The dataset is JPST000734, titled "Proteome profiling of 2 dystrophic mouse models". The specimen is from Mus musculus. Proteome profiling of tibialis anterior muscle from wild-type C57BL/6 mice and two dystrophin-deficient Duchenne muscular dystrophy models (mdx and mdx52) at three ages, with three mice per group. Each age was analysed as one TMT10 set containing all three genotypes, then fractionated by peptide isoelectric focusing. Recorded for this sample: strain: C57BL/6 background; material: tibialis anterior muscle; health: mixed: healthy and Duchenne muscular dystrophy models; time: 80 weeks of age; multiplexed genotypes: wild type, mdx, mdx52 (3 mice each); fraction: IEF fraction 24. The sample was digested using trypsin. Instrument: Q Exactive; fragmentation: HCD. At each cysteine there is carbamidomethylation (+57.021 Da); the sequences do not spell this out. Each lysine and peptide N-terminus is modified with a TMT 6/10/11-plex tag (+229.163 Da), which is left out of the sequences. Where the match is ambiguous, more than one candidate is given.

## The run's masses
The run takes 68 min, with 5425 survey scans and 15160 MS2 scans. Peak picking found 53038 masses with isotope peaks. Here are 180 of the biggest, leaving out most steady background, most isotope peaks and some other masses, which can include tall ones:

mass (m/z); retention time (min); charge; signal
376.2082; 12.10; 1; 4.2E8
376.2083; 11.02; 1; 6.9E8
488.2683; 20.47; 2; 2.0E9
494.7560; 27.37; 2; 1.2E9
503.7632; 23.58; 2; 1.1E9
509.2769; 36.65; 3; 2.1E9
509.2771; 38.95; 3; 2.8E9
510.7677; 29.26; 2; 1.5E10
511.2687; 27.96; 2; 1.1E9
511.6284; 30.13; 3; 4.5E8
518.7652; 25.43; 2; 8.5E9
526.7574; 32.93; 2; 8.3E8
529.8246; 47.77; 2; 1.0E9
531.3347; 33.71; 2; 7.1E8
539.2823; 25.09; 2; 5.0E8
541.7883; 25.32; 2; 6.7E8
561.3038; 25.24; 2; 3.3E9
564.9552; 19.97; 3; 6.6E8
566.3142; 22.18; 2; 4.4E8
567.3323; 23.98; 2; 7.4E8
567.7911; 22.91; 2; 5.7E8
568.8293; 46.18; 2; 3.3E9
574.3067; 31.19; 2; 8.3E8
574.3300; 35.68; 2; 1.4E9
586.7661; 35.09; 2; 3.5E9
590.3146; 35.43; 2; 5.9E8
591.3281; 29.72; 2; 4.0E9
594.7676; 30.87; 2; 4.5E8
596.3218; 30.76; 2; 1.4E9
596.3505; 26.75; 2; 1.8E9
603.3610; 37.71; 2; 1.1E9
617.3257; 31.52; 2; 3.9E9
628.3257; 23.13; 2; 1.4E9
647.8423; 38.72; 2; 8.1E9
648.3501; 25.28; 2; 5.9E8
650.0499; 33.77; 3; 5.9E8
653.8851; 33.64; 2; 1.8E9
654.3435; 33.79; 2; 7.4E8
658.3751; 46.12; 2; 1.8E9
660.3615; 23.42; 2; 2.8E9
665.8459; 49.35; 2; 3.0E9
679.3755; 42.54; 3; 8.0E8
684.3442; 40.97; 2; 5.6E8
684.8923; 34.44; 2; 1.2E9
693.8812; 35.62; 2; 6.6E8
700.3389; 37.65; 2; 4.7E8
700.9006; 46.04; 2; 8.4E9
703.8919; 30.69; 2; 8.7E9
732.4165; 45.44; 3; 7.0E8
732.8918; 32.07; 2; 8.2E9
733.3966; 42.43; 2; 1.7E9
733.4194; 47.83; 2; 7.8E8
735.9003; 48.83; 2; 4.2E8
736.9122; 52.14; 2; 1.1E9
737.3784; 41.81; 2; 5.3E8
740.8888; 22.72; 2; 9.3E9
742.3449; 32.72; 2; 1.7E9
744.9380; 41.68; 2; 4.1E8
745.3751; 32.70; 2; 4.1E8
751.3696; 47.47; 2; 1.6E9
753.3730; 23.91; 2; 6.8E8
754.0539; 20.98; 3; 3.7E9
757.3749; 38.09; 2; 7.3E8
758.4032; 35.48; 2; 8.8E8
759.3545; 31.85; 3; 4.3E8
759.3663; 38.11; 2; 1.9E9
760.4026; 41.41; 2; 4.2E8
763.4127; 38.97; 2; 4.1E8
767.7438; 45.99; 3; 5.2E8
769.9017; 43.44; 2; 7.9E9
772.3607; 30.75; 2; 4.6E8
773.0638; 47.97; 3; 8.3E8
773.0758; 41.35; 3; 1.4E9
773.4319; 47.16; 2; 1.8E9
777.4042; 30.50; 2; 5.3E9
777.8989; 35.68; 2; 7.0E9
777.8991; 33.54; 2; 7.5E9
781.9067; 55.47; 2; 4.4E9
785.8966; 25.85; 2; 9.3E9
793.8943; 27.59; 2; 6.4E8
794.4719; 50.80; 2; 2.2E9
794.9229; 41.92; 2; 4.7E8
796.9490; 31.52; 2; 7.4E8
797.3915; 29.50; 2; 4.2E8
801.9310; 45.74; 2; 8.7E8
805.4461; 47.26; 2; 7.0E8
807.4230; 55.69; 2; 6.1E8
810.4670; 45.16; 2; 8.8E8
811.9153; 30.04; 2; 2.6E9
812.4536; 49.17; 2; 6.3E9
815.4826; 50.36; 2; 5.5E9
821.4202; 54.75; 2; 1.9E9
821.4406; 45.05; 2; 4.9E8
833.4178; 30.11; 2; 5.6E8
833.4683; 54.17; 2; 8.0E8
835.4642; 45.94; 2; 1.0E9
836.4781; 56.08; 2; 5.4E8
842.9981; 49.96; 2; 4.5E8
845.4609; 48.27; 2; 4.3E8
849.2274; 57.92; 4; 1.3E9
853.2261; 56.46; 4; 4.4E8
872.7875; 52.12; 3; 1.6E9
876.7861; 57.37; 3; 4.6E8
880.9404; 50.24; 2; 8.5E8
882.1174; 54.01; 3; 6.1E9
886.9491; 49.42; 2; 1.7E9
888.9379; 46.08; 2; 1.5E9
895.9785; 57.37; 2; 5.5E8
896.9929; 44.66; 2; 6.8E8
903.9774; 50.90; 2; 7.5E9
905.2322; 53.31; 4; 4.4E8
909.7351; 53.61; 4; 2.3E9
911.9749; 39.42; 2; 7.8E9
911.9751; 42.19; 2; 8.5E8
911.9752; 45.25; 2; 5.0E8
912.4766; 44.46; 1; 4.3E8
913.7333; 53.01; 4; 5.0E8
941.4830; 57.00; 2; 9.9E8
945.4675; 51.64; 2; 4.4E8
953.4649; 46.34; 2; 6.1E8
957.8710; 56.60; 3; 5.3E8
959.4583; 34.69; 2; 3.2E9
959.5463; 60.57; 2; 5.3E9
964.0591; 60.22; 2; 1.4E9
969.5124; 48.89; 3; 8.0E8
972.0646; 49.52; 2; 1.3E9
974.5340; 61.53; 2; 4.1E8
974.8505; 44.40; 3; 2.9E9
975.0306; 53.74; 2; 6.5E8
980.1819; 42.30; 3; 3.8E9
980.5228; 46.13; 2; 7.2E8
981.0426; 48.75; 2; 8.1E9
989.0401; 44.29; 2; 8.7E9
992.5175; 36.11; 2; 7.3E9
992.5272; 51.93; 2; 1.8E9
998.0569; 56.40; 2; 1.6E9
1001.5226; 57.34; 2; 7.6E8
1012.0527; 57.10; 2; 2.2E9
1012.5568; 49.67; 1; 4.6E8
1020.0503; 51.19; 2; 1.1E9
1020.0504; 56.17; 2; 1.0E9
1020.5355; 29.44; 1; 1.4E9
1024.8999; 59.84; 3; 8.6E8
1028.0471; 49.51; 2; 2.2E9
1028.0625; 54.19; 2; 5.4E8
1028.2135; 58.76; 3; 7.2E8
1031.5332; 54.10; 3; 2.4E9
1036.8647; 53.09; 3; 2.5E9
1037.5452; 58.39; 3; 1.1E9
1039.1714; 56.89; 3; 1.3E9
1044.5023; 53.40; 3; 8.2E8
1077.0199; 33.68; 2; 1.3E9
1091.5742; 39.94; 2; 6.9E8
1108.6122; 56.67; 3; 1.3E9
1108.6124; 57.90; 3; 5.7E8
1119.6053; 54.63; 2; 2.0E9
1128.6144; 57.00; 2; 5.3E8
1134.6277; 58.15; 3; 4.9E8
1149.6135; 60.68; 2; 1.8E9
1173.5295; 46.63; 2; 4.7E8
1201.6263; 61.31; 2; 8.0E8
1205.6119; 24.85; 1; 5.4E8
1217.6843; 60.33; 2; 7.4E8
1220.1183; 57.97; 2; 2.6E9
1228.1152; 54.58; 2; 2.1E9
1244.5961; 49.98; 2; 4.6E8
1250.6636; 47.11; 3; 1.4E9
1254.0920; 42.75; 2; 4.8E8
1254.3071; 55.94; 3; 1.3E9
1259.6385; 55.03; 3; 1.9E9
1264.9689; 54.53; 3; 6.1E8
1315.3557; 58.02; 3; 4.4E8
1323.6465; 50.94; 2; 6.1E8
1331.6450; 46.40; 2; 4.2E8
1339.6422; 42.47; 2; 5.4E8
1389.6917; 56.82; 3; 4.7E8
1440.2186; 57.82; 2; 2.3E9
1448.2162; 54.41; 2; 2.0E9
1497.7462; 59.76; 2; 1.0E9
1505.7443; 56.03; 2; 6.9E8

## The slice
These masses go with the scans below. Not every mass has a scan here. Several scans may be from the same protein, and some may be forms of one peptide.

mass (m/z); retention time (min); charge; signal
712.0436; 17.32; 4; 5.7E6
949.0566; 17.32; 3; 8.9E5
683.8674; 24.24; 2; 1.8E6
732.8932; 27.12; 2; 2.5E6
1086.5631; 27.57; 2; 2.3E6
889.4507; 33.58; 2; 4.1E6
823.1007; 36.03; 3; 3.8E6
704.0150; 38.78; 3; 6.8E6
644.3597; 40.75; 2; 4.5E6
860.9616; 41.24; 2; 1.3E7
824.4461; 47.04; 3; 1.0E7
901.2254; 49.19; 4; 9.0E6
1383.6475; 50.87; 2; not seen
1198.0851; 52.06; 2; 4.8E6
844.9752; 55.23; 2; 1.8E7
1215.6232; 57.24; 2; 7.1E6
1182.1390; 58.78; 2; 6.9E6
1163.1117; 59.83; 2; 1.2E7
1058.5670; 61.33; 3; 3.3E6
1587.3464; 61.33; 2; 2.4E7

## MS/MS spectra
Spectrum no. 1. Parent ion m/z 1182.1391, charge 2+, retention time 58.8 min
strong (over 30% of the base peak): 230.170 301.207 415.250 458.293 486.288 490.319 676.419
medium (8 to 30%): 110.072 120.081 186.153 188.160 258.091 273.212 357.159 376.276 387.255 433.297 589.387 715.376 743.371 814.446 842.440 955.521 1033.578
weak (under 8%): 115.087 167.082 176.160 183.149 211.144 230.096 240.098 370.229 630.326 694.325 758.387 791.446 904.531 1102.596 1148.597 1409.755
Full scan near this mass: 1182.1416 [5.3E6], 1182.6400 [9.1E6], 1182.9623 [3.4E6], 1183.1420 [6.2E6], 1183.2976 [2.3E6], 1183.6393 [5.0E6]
Proposed sequence: ANAPCVIFIDELDSVGGK
ID confidence: confident
Matched peaks: {"Imm-F": 120.081, "int. PC-CO": 230.096, "intact tag": 230.170, "int. PC": 258.091, "a_1": 273.212, "b_1": 301.207, "int. PCV": 357.159, "y_1": 376.276, "a_2": 387.255, "b_2": 415.250, "y_2": 433.297, "a_3": 458.293, "b_3": 486.288, "y_3": 490.319, "y_4": 589.387, "y_5": 676.419, "a_5": 715.376, "b_5": 743.371, "y_6": 791.446, "a_6": 814.446, "b_6": 842.440, "y_7": 904.531, "b_7": 955.521, "y_8": 1033.578, "b_8": 1102.596, "y_9": 1148.597}

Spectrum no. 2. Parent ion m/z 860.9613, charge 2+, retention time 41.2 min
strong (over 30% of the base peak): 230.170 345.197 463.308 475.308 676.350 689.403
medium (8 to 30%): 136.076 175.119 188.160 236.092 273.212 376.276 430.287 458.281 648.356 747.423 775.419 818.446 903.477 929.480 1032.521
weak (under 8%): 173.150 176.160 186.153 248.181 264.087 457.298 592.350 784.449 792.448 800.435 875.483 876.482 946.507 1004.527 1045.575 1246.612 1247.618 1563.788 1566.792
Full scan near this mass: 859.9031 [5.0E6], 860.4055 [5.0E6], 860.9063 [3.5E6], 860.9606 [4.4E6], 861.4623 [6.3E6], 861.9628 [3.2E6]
Proposed sequence: DIW[Dioxidation]VQEPESK
ID confidence: fairly confident
Matched peaks: {"intact tag": 230.170, "b_1": 345.197, "y_1": 376.276, "a_2": 430.287, "b_2": 458.281, "y_2": 463.308, "y_3": 592.350, "a_3": 648.356, "b_3": 676.350, "y_4": 689.403, "a_4": 747.423, "b_4": 775.419, "y_5-H2O": 800.435, "y_5": 818.446, "a_5": 875.483, "a_5 M+1": 876.482, "b_5": 903.477, "y_6-NH3": 929.480, "y_6": 946.507, "a_6": 1004.527, "b_6": 1032.521, "y_7": 1045.575, "y_8-NH3": 1246.612, "y_8-NH3 M+1": 1247.618}

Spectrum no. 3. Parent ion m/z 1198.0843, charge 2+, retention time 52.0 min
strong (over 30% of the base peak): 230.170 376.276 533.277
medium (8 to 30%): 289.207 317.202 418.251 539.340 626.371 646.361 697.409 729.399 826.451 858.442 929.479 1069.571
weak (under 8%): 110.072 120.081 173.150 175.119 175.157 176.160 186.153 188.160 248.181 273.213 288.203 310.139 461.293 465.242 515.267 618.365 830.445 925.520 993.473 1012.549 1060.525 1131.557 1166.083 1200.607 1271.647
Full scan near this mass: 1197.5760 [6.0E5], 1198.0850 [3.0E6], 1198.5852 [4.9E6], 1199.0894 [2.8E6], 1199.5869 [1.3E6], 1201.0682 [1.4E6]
Proposed sequence: STDLM[Oxidation]EAMAMGSVEASYK
ID confidence: fairly confident
Other possibilities: STDLMEAM[Oxidation]AMGSVEASYK [doubtful]
Positional isomers that this scan does not fully resolve.
Matched peaks for the leading candidate: {"intact tag": 230.170, "a_1": 289.207, "b_1": 317.202, "y_1": 376.276, "b_2": 418.251, "b_3-H2O": 515.267, "b_3": 533.277, "y_2": 539.340, "a_4": 618.365, "y_3": 626.371, "b_4": 646.361, "y_4": 697.409, "b_5-CH4SO": 729.399, "y_5": 826.451, "b_6-CH4SO": 858.442, "y_6": 925.520, "b_7-CH4SO": 929.479, "b_7": 993.473, "y_7": 1012.549, "b_8-CH4SO": 1060.525, "y_8": 1069.571, "b_9-CH4SO": 1131.557, "p-CH4SO++": 1166.083, "y_9": 1200.607, "y_10": 1271.647}

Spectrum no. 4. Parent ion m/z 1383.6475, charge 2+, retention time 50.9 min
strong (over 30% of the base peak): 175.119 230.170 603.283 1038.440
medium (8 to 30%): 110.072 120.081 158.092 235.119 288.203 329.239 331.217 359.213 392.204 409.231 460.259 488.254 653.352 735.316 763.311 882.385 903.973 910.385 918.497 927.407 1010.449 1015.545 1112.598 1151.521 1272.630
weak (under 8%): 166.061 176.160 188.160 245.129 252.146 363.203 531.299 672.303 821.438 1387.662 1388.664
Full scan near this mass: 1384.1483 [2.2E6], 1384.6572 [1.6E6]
Proposed sequence: EEDCFQILDDCPPPPAPFPHR
ID confidence: confident
Matched peaks: {"Imm-H": 110.072, "Imm-F": 120.081, "y_1-NH3": 158.092, "y_1": 175.119, "intact tag": 230.170, "int. PH": 235.119, "int. PF": 245.129, "a_1": 331.217, "b_1": 359.213, "int. PPPA": 363.203, "y_3-NH3": 392.204, "y_3": 409.231, "a_2": 460.259, "b_2": 488.254, "b_3": 603.283, "y_5": 653.352, "a_4": 735.316, "b_4": 763.311, "y_7": 821.438, "a_5": 882.385, "b_5": 910.385, "y_8": 918.497, "a_6": 1010.449, "y_9": 1015.545, "b_6": 1038.440, "y_10": 1112.598, "b_7": 1151.521, "y_11": 1272.630, "y_12": 1387.662, "y_12 M+1": 1388.664}

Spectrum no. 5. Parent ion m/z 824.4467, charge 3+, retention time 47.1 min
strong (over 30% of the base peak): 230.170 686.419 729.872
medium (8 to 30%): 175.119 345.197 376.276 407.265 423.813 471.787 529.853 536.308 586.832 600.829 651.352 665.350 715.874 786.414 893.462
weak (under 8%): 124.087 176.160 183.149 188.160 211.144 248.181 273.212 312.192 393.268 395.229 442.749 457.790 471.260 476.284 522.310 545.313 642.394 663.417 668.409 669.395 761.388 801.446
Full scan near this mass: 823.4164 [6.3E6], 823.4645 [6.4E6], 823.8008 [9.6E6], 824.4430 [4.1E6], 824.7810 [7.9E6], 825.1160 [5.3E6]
Proposed sequence: PKEEEEEELVDPLTTVR
ID confidence: confident
Matched peaks: {"y_1": 175.119, "int. PL-CO": 183.149, "int. PL": 211.144, "intact tag": 230.170, "int. PLT": 312.192, "b_3++": 407.265, "b_4++": 471.787, "y_4": 476.284, "b_5++": 536.308, "b_6++": 600.829, "b_7++": 665.350, "y_6-H2O": 668.409, "y_6-NH3": 669.395, "y_6": 686.419, "b_8++": 729.872, "b_9++": 786.414, "y_7": 801.446, "b_11++": 893.462}

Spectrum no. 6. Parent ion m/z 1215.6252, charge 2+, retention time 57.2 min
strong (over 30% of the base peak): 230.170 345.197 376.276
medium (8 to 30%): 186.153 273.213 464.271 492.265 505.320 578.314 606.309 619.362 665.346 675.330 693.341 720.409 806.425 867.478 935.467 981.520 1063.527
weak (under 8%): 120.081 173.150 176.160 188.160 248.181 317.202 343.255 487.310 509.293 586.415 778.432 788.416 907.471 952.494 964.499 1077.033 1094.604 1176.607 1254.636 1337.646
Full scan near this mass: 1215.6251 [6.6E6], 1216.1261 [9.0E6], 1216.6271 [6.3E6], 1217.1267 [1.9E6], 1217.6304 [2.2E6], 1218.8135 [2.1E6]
Proposed sequence: DFNSLEQLCINFTNEK
ID confidence: confident
Matched peaks: {"Imm-F": 120.081, "intact tag": 230.170, "a_1": 317.202, "b_1": 345.197, "y_1": 376.276, "a_2": 464.271, "y_2-H2O": 487.310, "b_2": 492.265, "y_2": 505.320, "a_3": 578.314, "b_3": 606.309, "y_3": 619.362, "a_4": 665.346, "b_4-H2O": 675.330, "b_4": 693.341, "y_4": 720.409, "a_5": 778.432, "b_5-H2O": 788.416, "b_5": 806.425, "y_5": 867.478, "a_6": 907.471, "b_6": 935.467, "y_6-NH3": 964.499, "y_6": 981.520, "b_7": 1063.527, "y_7": 1094.604, "b_8": 1176.607, "y_8": 1254.636}

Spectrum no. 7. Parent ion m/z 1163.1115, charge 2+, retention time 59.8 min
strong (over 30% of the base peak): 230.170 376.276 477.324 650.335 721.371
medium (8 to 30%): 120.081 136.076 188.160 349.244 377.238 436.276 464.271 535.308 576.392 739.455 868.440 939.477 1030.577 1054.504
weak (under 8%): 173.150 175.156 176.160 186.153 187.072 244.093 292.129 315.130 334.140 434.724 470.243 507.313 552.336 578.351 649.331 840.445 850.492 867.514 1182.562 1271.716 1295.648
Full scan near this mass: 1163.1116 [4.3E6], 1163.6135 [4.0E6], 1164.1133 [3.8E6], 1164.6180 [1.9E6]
Proposed sequence: FSADAFADQLYQYVTK
ID confidence: confident
Matched peaks: {"Imm-F": 120.081, "Imm-Y": 136.076, "int. AD": 187.072, "intact tag": 230.170, "int. DQ": 244.093, "int. YQ": 292.129, "int. ADQ": 315.130, "int. DAF": 334.140, "a_1": 349.244, "y_1": 376.276, "b_1": 377.238, "a_2": 436.276, "b_2": 464.271, "y_2": 477.324, "a_3": 507.313, "b_3": 535.308, "y_3": 576.392, "b_4": 650.335, "b_5": 721.371, "y_4": 739.455, "a_6": 840.445, "y_5-NH3": 850.492, "y_5": 867.514, "b_6": 868.440, "b_7": 939.477, "y_6": 1030.577, "b_8": 1054.504, "b_9": 1182.562, "y_8": 1271.716, "b_10": 1295.648}

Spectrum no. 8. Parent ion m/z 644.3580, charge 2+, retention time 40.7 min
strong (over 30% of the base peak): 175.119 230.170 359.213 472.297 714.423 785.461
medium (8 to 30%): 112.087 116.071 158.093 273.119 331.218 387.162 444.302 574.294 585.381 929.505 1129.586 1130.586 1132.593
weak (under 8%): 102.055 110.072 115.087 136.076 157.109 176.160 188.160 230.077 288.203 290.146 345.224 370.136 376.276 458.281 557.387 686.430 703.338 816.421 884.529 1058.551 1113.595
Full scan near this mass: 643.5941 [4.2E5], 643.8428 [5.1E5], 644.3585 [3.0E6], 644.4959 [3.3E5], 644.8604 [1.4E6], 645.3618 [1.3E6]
Proposed sequence: ELLEAVNDR
ID confidence: confident
Matched peaks: {"Imm-E": 102.055, "Imm-R-NH3": 112.087, "y_1-H2O": 157.109, "y_1-NH3": 158.093, "y_1": 175.119, "int. ND": 230.077, "intact tag": 230.170, "y_2-NH3": 273.119, "y_2": 290.146, "a_1": 331.218, "b_1": 359.213, "y_3-NH3": 387.162, "a_2": 444.302, "b_2": 472.297, "a_3": 557.387, "y_5": 574.294, "b_3": 585.381, "a_4": 686.430, "y_6": 703.338, "b_4": 714.423, "b_5": 785.461, "y_7": 816.421, "b_6": 884.529, "y_8": 929.505, "b_8": 1113.595}

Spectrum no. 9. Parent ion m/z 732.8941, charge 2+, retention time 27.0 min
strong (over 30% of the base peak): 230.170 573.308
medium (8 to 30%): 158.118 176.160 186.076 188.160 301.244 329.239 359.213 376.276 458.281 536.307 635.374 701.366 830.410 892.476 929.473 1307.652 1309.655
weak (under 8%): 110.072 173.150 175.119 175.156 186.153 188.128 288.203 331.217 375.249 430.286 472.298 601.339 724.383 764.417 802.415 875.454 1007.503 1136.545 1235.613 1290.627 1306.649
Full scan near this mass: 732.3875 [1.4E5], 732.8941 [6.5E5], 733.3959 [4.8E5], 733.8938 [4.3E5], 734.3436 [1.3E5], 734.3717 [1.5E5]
Proposed sequence: VEDQEVCK
ID confidence: confident
Matched peaks: {"intact tag": 230.170, "a_1": 301.244, "b_1": 329.239, "y_1": 376.276, "a_2": 430.286, "b_2": 458.281, "y_2": 536.307, "b_3": 573.308, "y_3": 635.374, "b_4": 701.366, "p-NH3++": 724.383, "y_4": 764.417, "a_5": 802.415, "b_5": 830.410, "y_5-NH3": 875.454, "y_5": 892.476, "b_6": 929.473, "y_6": 1007.503, "y_7": 1136.545}

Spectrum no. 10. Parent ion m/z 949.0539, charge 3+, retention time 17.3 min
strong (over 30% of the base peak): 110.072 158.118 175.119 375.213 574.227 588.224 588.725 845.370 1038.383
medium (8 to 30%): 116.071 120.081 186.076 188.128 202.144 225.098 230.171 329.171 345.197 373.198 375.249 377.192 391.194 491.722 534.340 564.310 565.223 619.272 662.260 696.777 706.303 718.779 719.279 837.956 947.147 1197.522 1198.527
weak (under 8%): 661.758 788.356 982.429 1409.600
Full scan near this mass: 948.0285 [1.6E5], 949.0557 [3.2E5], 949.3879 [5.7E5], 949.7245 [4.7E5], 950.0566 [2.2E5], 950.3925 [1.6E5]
Proposed sequence: DCNSCGDHFNPDGASHGGPQDTDR
ID confidence: confident
Matched peaks: {"Imm-H": 110.072, "Imm-F": 120.081, "y_1": 175.119, "int. SH": 225.098, "intact tag": 230.171, "b_1": 345.197, "y_3": 391.194, "y_9++": 491.722, "b_8++": 588.224, "b_8++ M+1": 588.725, "b_3": 619.272, "b_9++": 661.758, "b_4": 706.303, "b_10++": 718.779, "b_10++ M+1": 719.279, "y_7": 788.356, "y_8": 845.370, "y_9": 982.429, "b_7": 1038.383, "y_12": 1197.522, "y_12 M+1": 1198.527, "y_14": 1409.600}

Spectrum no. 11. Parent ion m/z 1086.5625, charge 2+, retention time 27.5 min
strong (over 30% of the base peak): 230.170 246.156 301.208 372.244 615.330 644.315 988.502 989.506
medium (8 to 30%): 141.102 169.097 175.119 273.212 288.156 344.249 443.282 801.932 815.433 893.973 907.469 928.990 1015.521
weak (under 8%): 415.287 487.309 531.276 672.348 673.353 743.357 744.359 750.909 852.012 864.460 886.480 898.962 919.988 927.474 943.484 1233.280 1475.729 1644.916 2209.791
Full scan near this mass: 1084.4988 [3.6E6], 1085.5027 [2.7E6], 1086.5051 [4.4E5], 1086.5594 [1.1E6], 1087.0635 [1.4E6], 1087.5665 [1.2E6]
Proposed sequence: AAAGDGPSASEKEPSAPAT
ID confidence: confident
Matched peaks: {"int. AP-CO": 141.102, "int. AP": 169.097, "intact tag": 230.170, "a_1": 273.212, "y_3": 288.156, "b_1": 301.208, "a_2": 344.249, "b_2": 372.244, "a_3": 415.287, "b_3": 443.282, "int. EK": 487.309, "b_5": 615.330, "b_6": 672.348, "b_12++": 750.909, "b_13++": 815.433, "b_15-NH3++": 898.962, "b_15++": 907.469, "b_9": 927.474}

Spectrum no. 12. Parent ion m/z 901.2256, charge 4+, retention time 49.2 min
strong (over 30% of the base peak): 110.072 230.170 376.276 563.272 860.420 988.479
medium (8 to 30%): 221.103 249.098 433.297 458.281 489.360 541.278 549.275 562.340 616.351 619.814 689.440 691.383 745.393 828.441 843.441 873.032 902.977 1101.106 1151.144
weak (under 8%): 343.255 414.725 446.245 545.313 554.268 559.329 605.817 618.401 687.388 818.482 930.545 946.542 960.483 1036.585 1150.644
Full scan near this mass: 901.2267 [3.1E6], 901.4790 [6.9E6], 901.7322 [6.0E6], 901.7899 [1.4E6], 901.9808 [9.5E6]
Proposed sequence: LDSAEDQHLVEM[Oxidation]EDTLNKLQEAEIK
ID confidence: confident
Matched peaks: {"Imm-H": 110.072, "intact tag": 230.170, "b_1": 343.255, "y_1": 376.276, "b_2": 458.281, "y_2": 489.360, "b_3": 545.313, "b_8-H2O++": 554.268, "b_8++": 563.272, "b_4": 616.351, "y_3": 618.401, "b_9++": 619.814, "y_4": 689.440, "b_5": 745.393, "y_5": 818.482, "b_6": 860.420, "y_11++": 873.032, "y_12++": 930.545, "y_6": 946.542, "a_7": 960.483, "b_7": 988.479}

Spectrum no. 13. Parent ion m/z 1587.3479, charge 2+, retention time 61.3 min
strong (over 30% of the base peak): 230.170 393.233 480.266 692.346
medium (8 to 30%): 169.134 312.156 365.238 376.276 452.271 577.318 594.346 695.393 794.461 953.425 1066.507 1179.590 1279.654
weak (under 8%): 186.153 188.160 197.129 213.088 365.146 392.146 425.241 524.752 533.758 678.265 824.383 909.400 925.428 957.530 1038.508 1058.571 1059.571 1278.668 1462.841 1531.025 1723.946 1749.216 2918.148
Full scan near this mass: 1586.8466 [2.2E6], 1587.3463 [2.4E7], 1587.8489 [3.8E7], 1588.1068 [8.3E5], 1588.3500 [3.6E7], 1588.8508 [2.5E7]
Proposed sequence: YSPDCTIIVVSNPVDILTYVTW[Dioxidation]K
ID confidence: fairly confident
Matched peaks: {"int. PV-CO": 169.134, "int. PV": 197.129, "int. PD": 213.088, "intact tag": 230.170, "int. PVD": 312.156, "a_1": 365.238, "y_1": 376.276, "b_1": 393.233, "int. PVDI": 425.241, "a_2": 452.271, "b_2": 480.266, "b_3": 577.318, "y_2": 594.346, "b_4": 692.346, "y_3": 695.393, "y_4": 794.461, "a_6": 925.428, "b_6": 953.425, "y_5": 957.530, "a_7": 1038.508, "y_6": 1058.571, "y_6 M+1": 1059.571, "b_7": 1066.507, "b_8": 1179.590, "b_9": 1278.668}

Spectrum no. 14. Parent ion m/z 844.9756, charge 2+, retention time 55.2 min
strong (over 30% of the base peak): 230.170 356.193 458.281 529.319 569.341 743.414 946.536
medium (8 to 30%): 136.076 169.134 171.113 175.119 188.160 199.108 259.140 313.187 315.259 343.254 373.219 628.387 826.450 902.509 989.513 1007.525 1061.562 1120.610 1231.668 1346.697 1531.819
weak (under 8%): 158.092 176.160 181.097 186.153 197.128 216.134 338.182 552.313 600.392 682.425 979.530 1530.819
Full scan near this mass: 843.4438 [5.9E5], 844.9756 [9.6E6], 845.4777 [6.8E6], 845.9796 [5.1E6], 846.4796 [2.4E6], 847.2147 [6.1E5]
Proposed sequence: LDAVDTYIPVPTR
ID confidence: confident
Matched peaks: {"Imm-Y": 136.076, "y_1-NH3": 158.092, "int. PV-CO": 169.134, "int. AV": 171.113, "y_1": 175.119, "int. PT-H2O": 181.097, "int. PV": 197.128, "int. PT": 199.108, "intact tag": 230.170, "y_2-NH3": 259.140, "a_1": 315.259, "b_1": 343.254, "y_3-NH3": 356.193, "y_3": 373.219, "b_2": 458.281, "b_3": 529.319, "y_5-NH3": 552.313, "y_5": 569.341, "a_4": 600.392, "b_4": 628.387, "y_6": 682.425, "b_5": 743.414, "b_6-H2O": 826.450, "y_8": 946.536, "a_7": 979.530, "b_7-H2O": 989.513, "b_7": 1007.525, "y_9": 1061.562, "b_8": 1120.610, "y_11": 1231.668, "y_12": 1346.697}

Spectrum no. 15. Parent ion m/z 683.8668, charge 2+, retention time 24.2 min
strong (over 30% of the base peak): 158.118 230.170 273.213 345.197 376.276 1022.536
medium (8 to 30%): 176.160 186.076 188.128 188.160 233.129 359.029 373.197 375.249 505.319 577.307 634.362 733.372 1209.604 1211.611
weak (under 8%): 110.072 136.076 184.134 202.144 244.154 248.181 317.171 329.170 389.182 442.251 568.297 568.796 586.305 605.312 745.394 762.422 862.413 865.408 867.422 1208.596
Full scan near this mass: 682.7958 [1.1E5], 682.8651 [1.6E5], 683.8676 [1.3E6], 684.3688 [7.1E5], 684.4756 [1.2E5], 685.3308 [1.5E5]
Proposed sequence: DPYQEEK
ID confidence: confident
Matched peaks: {"Imm-Y": 136.076, "intact tag": 230.170, "b_1": 345.197, "y_4-NH3++": 373.197, "y_1": 376.276, "int. PYQ": 389.182, "b_2": 442.251, "y_2": 505.319, "b_3": 605.312, "y_3": 634.362, "b_4": 733.372, "y_4-NH3": 745.394, "y_4": 762.422, "b_5": 862.413, "y_6": 1022.536}

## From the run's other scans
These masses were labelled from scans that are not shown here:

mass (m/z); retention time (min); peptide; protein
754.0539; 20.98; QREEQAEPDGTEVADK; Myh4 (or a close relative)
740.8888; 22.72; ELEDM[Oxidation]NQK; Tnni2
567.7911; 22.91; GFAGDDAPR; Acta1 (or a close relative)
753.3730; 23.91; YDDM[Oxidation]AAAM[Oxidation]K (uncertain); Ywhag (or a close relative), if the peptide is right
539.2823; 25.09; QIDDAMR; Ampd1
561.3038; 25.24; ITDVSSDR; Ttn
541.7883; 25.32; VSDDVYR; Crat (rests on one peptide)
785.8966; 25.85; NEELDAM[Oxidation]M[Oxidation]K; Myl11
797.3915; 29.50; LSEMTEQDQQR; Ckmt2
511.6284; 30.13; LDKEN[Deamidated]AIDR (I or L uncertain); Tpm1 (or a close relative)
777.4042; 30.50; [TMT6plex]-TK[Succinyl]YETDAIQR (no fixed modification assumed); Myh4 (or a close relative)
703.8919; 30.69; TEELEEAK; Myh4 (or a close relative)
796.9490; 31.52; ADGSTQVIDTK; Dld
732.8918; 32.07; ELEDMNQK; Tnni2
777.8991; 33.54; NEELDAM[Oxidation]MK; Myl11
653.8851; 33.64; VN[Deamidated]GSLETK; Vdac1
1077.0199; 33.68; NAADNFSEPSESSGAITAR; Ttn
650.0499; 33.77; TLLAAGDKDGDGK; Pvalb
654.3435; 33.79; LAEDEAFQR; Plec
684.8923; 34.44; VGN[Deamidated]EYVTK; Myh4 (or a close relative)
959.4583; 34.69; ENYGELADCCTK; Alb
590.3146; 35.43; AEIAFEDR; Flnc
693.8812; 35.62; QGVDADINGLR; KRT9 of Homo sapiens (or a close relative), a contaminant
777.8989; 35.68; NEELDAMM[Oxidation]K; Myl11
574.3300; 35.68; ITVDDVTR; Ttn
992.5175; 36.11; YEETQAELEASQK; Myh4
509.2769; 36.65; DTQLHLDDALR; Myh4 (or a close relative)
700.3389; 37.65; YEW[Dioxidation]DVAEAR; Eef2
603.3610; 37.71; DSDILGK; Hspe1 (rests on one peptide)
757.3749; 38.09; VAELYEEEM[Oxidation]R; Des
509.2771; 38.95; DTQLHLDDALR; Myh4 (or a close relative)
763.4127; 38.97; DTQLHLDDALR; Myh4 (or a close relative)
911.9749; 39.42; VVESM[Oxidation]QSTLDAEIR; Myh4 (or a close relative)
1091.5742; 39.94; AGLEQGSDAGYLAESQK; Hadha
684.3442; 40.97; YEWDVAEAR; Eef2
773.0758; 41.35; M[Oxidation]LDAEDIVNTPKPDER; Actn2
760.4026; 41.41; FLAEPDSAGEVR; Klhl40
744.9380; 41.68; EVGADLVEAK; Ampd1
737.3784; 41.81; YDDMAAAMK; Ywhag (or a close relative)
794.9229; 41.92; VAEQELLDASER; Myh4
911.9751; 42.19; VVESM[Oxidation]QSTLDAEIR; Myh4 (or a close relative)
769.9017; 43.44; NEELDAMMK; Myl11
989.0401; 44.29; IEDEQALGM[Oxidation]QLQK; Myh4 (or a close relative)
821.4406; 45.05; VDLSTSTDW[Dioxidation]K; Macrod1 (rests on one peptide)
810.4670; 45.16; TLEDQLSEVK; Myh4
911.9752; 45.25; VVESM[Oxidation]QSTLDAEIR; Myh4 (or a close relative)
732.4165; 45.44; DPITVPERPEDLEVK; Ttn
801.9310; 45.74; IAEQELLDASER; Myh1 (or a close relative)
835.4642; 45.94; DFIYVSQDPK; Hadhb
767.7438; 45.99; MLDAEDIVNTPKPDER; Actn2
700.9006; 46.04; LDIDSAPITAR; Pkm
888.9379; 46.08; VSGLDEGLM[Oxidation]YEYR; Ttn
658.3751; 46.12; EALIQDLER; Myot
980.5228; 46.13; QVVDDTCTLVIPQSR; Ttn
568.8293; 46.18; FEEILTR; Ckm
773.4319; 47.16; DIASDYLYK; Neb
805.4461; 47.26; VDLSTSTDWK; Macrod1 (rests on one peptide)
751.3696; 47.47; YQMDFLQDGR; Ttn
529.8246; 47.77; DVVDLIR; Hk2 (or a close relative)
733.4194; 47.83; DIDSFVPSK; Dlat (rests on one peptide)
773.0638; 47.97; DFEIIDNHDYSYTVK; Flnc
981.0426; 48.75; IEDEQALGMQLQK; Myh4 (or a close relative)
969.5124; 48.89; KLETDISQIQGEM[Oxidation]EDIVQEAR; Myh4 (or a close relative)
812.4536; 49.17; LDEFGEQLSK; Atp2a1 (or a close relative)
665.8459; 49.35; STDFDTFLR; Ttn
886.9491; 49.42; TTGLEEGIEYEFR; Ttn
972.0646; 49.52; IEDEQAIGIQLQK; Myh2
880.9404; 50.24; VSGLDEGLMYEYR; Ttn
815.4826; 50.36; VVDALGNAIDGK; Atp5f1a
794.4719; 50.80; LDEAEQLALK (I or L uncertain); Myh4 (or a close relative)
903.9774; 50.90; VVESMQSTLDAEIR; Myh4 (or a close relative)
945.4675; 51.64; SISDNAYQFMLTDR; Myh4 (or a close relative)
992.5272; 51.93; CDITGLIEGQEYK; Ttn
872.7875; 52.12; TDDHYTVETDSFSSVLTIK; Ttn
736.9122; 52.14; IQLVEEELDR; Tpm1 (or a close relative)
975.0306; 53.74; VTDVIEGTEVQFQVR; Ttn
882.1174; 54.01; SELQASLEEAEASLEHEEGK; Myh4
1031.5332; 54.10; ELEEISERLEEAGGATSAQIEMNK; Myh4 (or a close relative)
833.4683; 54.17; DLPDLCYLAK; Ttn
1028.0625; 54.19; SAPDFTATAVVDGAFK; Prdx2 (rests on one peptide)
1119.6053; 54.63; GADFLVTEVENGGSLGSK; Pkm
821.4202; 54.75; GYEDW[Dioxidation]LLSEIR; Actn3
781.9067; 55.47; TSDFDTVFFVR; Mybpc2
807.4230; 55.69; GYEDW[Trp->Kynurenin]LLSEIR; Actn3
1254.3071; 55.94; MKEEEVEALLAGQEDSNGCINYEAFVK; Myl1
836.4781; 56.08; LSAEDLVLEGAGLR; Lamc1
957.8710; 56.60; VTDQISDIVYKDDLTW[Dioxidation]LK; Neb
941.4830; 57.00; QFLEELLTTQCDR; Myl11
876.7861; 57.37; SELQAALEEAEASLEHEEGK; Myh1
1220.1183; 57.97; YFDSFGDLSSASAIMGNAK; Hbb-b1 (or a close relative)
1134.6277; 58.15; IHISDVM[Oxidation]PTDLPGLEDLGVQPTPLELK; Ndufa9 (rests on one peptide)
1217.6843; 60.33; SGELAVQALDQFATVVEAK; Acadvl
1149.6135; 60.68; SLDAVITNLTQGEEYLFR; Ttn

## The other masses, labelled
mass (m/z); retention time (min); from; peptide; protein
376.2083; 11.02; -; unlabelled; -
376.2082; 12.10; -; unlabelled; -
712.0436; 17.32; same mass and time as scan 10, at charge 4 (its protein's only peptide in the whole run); DCNSCGDHFNPDGASHGGPQDTDR; Ccs (rests on one peptide)
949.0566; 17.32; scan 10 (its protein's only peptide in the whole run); DCNSCGDHFNPDGASHGGPQDTDR; Ccs (rests on one peptide)
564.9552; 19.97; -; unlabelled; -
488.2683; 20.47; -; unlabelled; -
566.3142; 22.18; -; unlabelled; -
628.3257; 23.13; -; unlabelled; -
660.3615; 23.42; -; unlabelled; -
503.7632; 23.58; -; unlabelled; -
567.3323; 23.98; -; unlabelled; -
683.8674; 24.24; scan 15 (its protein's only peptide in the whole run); DPYQEEK; Acp2 (rests on one peptide)
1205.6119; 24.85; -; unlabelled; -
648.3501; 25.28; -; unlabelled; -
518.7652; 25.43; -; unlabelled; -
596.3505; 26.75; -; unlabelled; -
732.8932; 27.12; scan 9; VEDQEVCK; Alb
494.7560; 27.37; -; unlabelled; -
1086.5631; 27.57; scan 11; AAAGDGPSASEKEPSAPAT; Mylk2
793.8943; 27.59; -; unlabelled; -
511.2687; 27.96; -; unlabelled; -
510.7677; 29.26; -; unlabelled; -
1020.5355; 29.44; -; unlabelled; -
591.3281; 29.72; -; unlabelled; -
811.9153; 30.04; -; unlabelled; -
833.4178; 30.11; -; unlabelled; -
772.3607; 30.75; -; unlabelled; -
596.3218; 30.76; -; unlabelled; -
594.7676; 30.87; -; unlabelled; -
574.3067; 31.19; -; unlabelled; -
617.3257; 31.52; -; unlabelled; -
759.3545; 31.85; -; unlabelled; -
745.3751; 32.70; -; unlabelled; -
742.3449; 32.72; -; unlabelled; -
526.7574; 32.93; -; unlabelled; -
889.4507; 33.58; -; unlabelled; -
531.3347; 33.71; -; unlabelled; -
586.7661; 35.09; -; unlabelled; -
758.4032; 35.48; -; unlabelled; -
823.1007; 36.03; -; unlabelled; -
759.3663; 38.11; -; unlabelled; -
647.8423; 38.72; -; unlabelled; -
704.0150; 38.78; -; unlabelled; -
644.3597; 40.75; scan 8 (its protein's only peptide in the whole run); ELLEAVNDR; Pml (rests on one peptide)
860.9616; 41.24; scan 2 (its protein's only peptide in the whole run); DIW[Dioxidation]VQEPESK; Maoa (rests on one peptide)
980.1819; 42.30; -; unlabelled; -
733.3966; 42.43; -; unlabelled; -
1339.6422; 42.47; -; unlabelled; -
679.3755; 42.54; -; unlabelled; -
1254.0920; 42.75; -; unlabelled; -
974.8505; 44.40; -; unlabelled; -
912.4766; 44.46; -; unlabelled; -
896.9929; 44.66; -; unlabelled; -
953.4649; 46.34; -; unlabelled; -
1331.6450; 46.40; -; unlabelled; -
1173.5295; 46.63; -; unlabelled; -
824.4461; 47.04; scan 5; PKEEEEEELVDPLTTVR; Uqcrh
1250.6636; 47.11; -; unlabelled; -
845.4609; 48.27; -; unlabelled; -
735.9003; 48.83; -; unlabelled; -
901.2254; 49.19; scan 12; LDSAEDQHLVEM[Oxidation]EDTLNKLQEAEIK; Clip1
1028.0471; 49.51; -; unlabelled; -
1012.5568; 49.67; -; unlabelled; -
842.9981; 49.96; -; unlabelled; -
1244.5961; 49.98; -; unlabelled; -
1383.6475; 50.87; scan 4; EEDCFQILDDCPPPPAPFPHR; Mylk2
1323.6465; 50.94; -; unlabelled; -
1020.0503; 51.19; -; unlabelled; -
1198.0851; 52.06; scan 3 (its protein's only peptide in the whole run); STDLM[Oxidation]EAMAMGSVEASYK (site uncertain); Pkm (rests on one peptide)
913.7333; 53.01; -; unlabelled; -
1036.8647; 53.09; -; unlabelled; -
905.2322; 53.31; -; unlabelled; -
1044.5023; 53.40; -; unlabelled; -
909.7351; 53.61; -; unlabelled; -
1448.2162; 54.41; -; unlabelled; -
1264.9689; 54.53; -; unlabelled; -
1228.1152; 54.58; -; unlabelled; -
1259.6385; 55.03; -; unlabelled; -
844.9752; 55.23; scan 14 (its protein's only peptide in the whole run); LDAVDTYIPVPTR; Tufm (rests on one peptide)
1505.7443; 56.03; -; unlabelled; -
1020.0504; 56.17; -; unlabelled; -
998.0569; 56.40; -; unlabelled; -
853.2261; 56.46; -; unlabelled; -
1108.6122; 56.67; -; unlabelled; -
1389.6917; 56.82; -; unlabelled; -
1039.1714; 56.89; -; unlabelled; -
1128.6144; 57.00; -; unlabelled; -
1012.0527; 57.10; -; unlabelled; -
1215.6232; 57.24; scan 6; DFNSLEQLCINFTNEK; Myh1 (or a close relative)
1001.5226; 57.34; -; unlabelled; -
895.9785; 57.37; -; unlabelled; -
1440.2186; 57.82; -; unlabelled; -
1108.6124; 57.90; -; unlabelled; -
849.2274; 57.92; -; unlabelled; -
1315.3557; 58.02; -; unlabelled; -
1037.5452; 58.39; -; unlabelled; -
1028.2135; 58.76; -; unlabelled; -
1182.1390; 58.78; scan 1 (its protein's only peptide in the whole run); ANAPCVIFIDELDSVGGK; Yme1l1 (rests on one peptide)
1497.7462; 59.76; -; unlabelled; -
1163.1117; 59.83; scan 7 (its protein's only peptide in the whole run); FSADAFADQLYQYVTK; Alg2 (rests on one peptide)
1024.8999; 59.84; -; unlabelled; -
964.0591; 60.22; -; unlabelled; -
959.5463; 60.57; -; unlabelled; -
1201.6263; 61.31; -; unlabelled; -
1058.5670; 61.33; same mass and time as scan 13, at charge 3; YSPDCTIIVVSNPVDILTYVTW[Dioxidation]K; Ldhb
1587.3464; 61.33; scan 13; YSPDCTIIVVSNPVDILTYVTW[Dioxidation]K; Ldhb
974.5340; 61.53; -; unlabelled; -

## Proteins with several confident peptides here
- Scans 4 and 11: 2 peptides of Myosin light chain kinase 2, skeletal/cardiac muscle (Mylk2, Q8VCR8). These scans cover residues 23-41 and 267-287 of its 613 residues.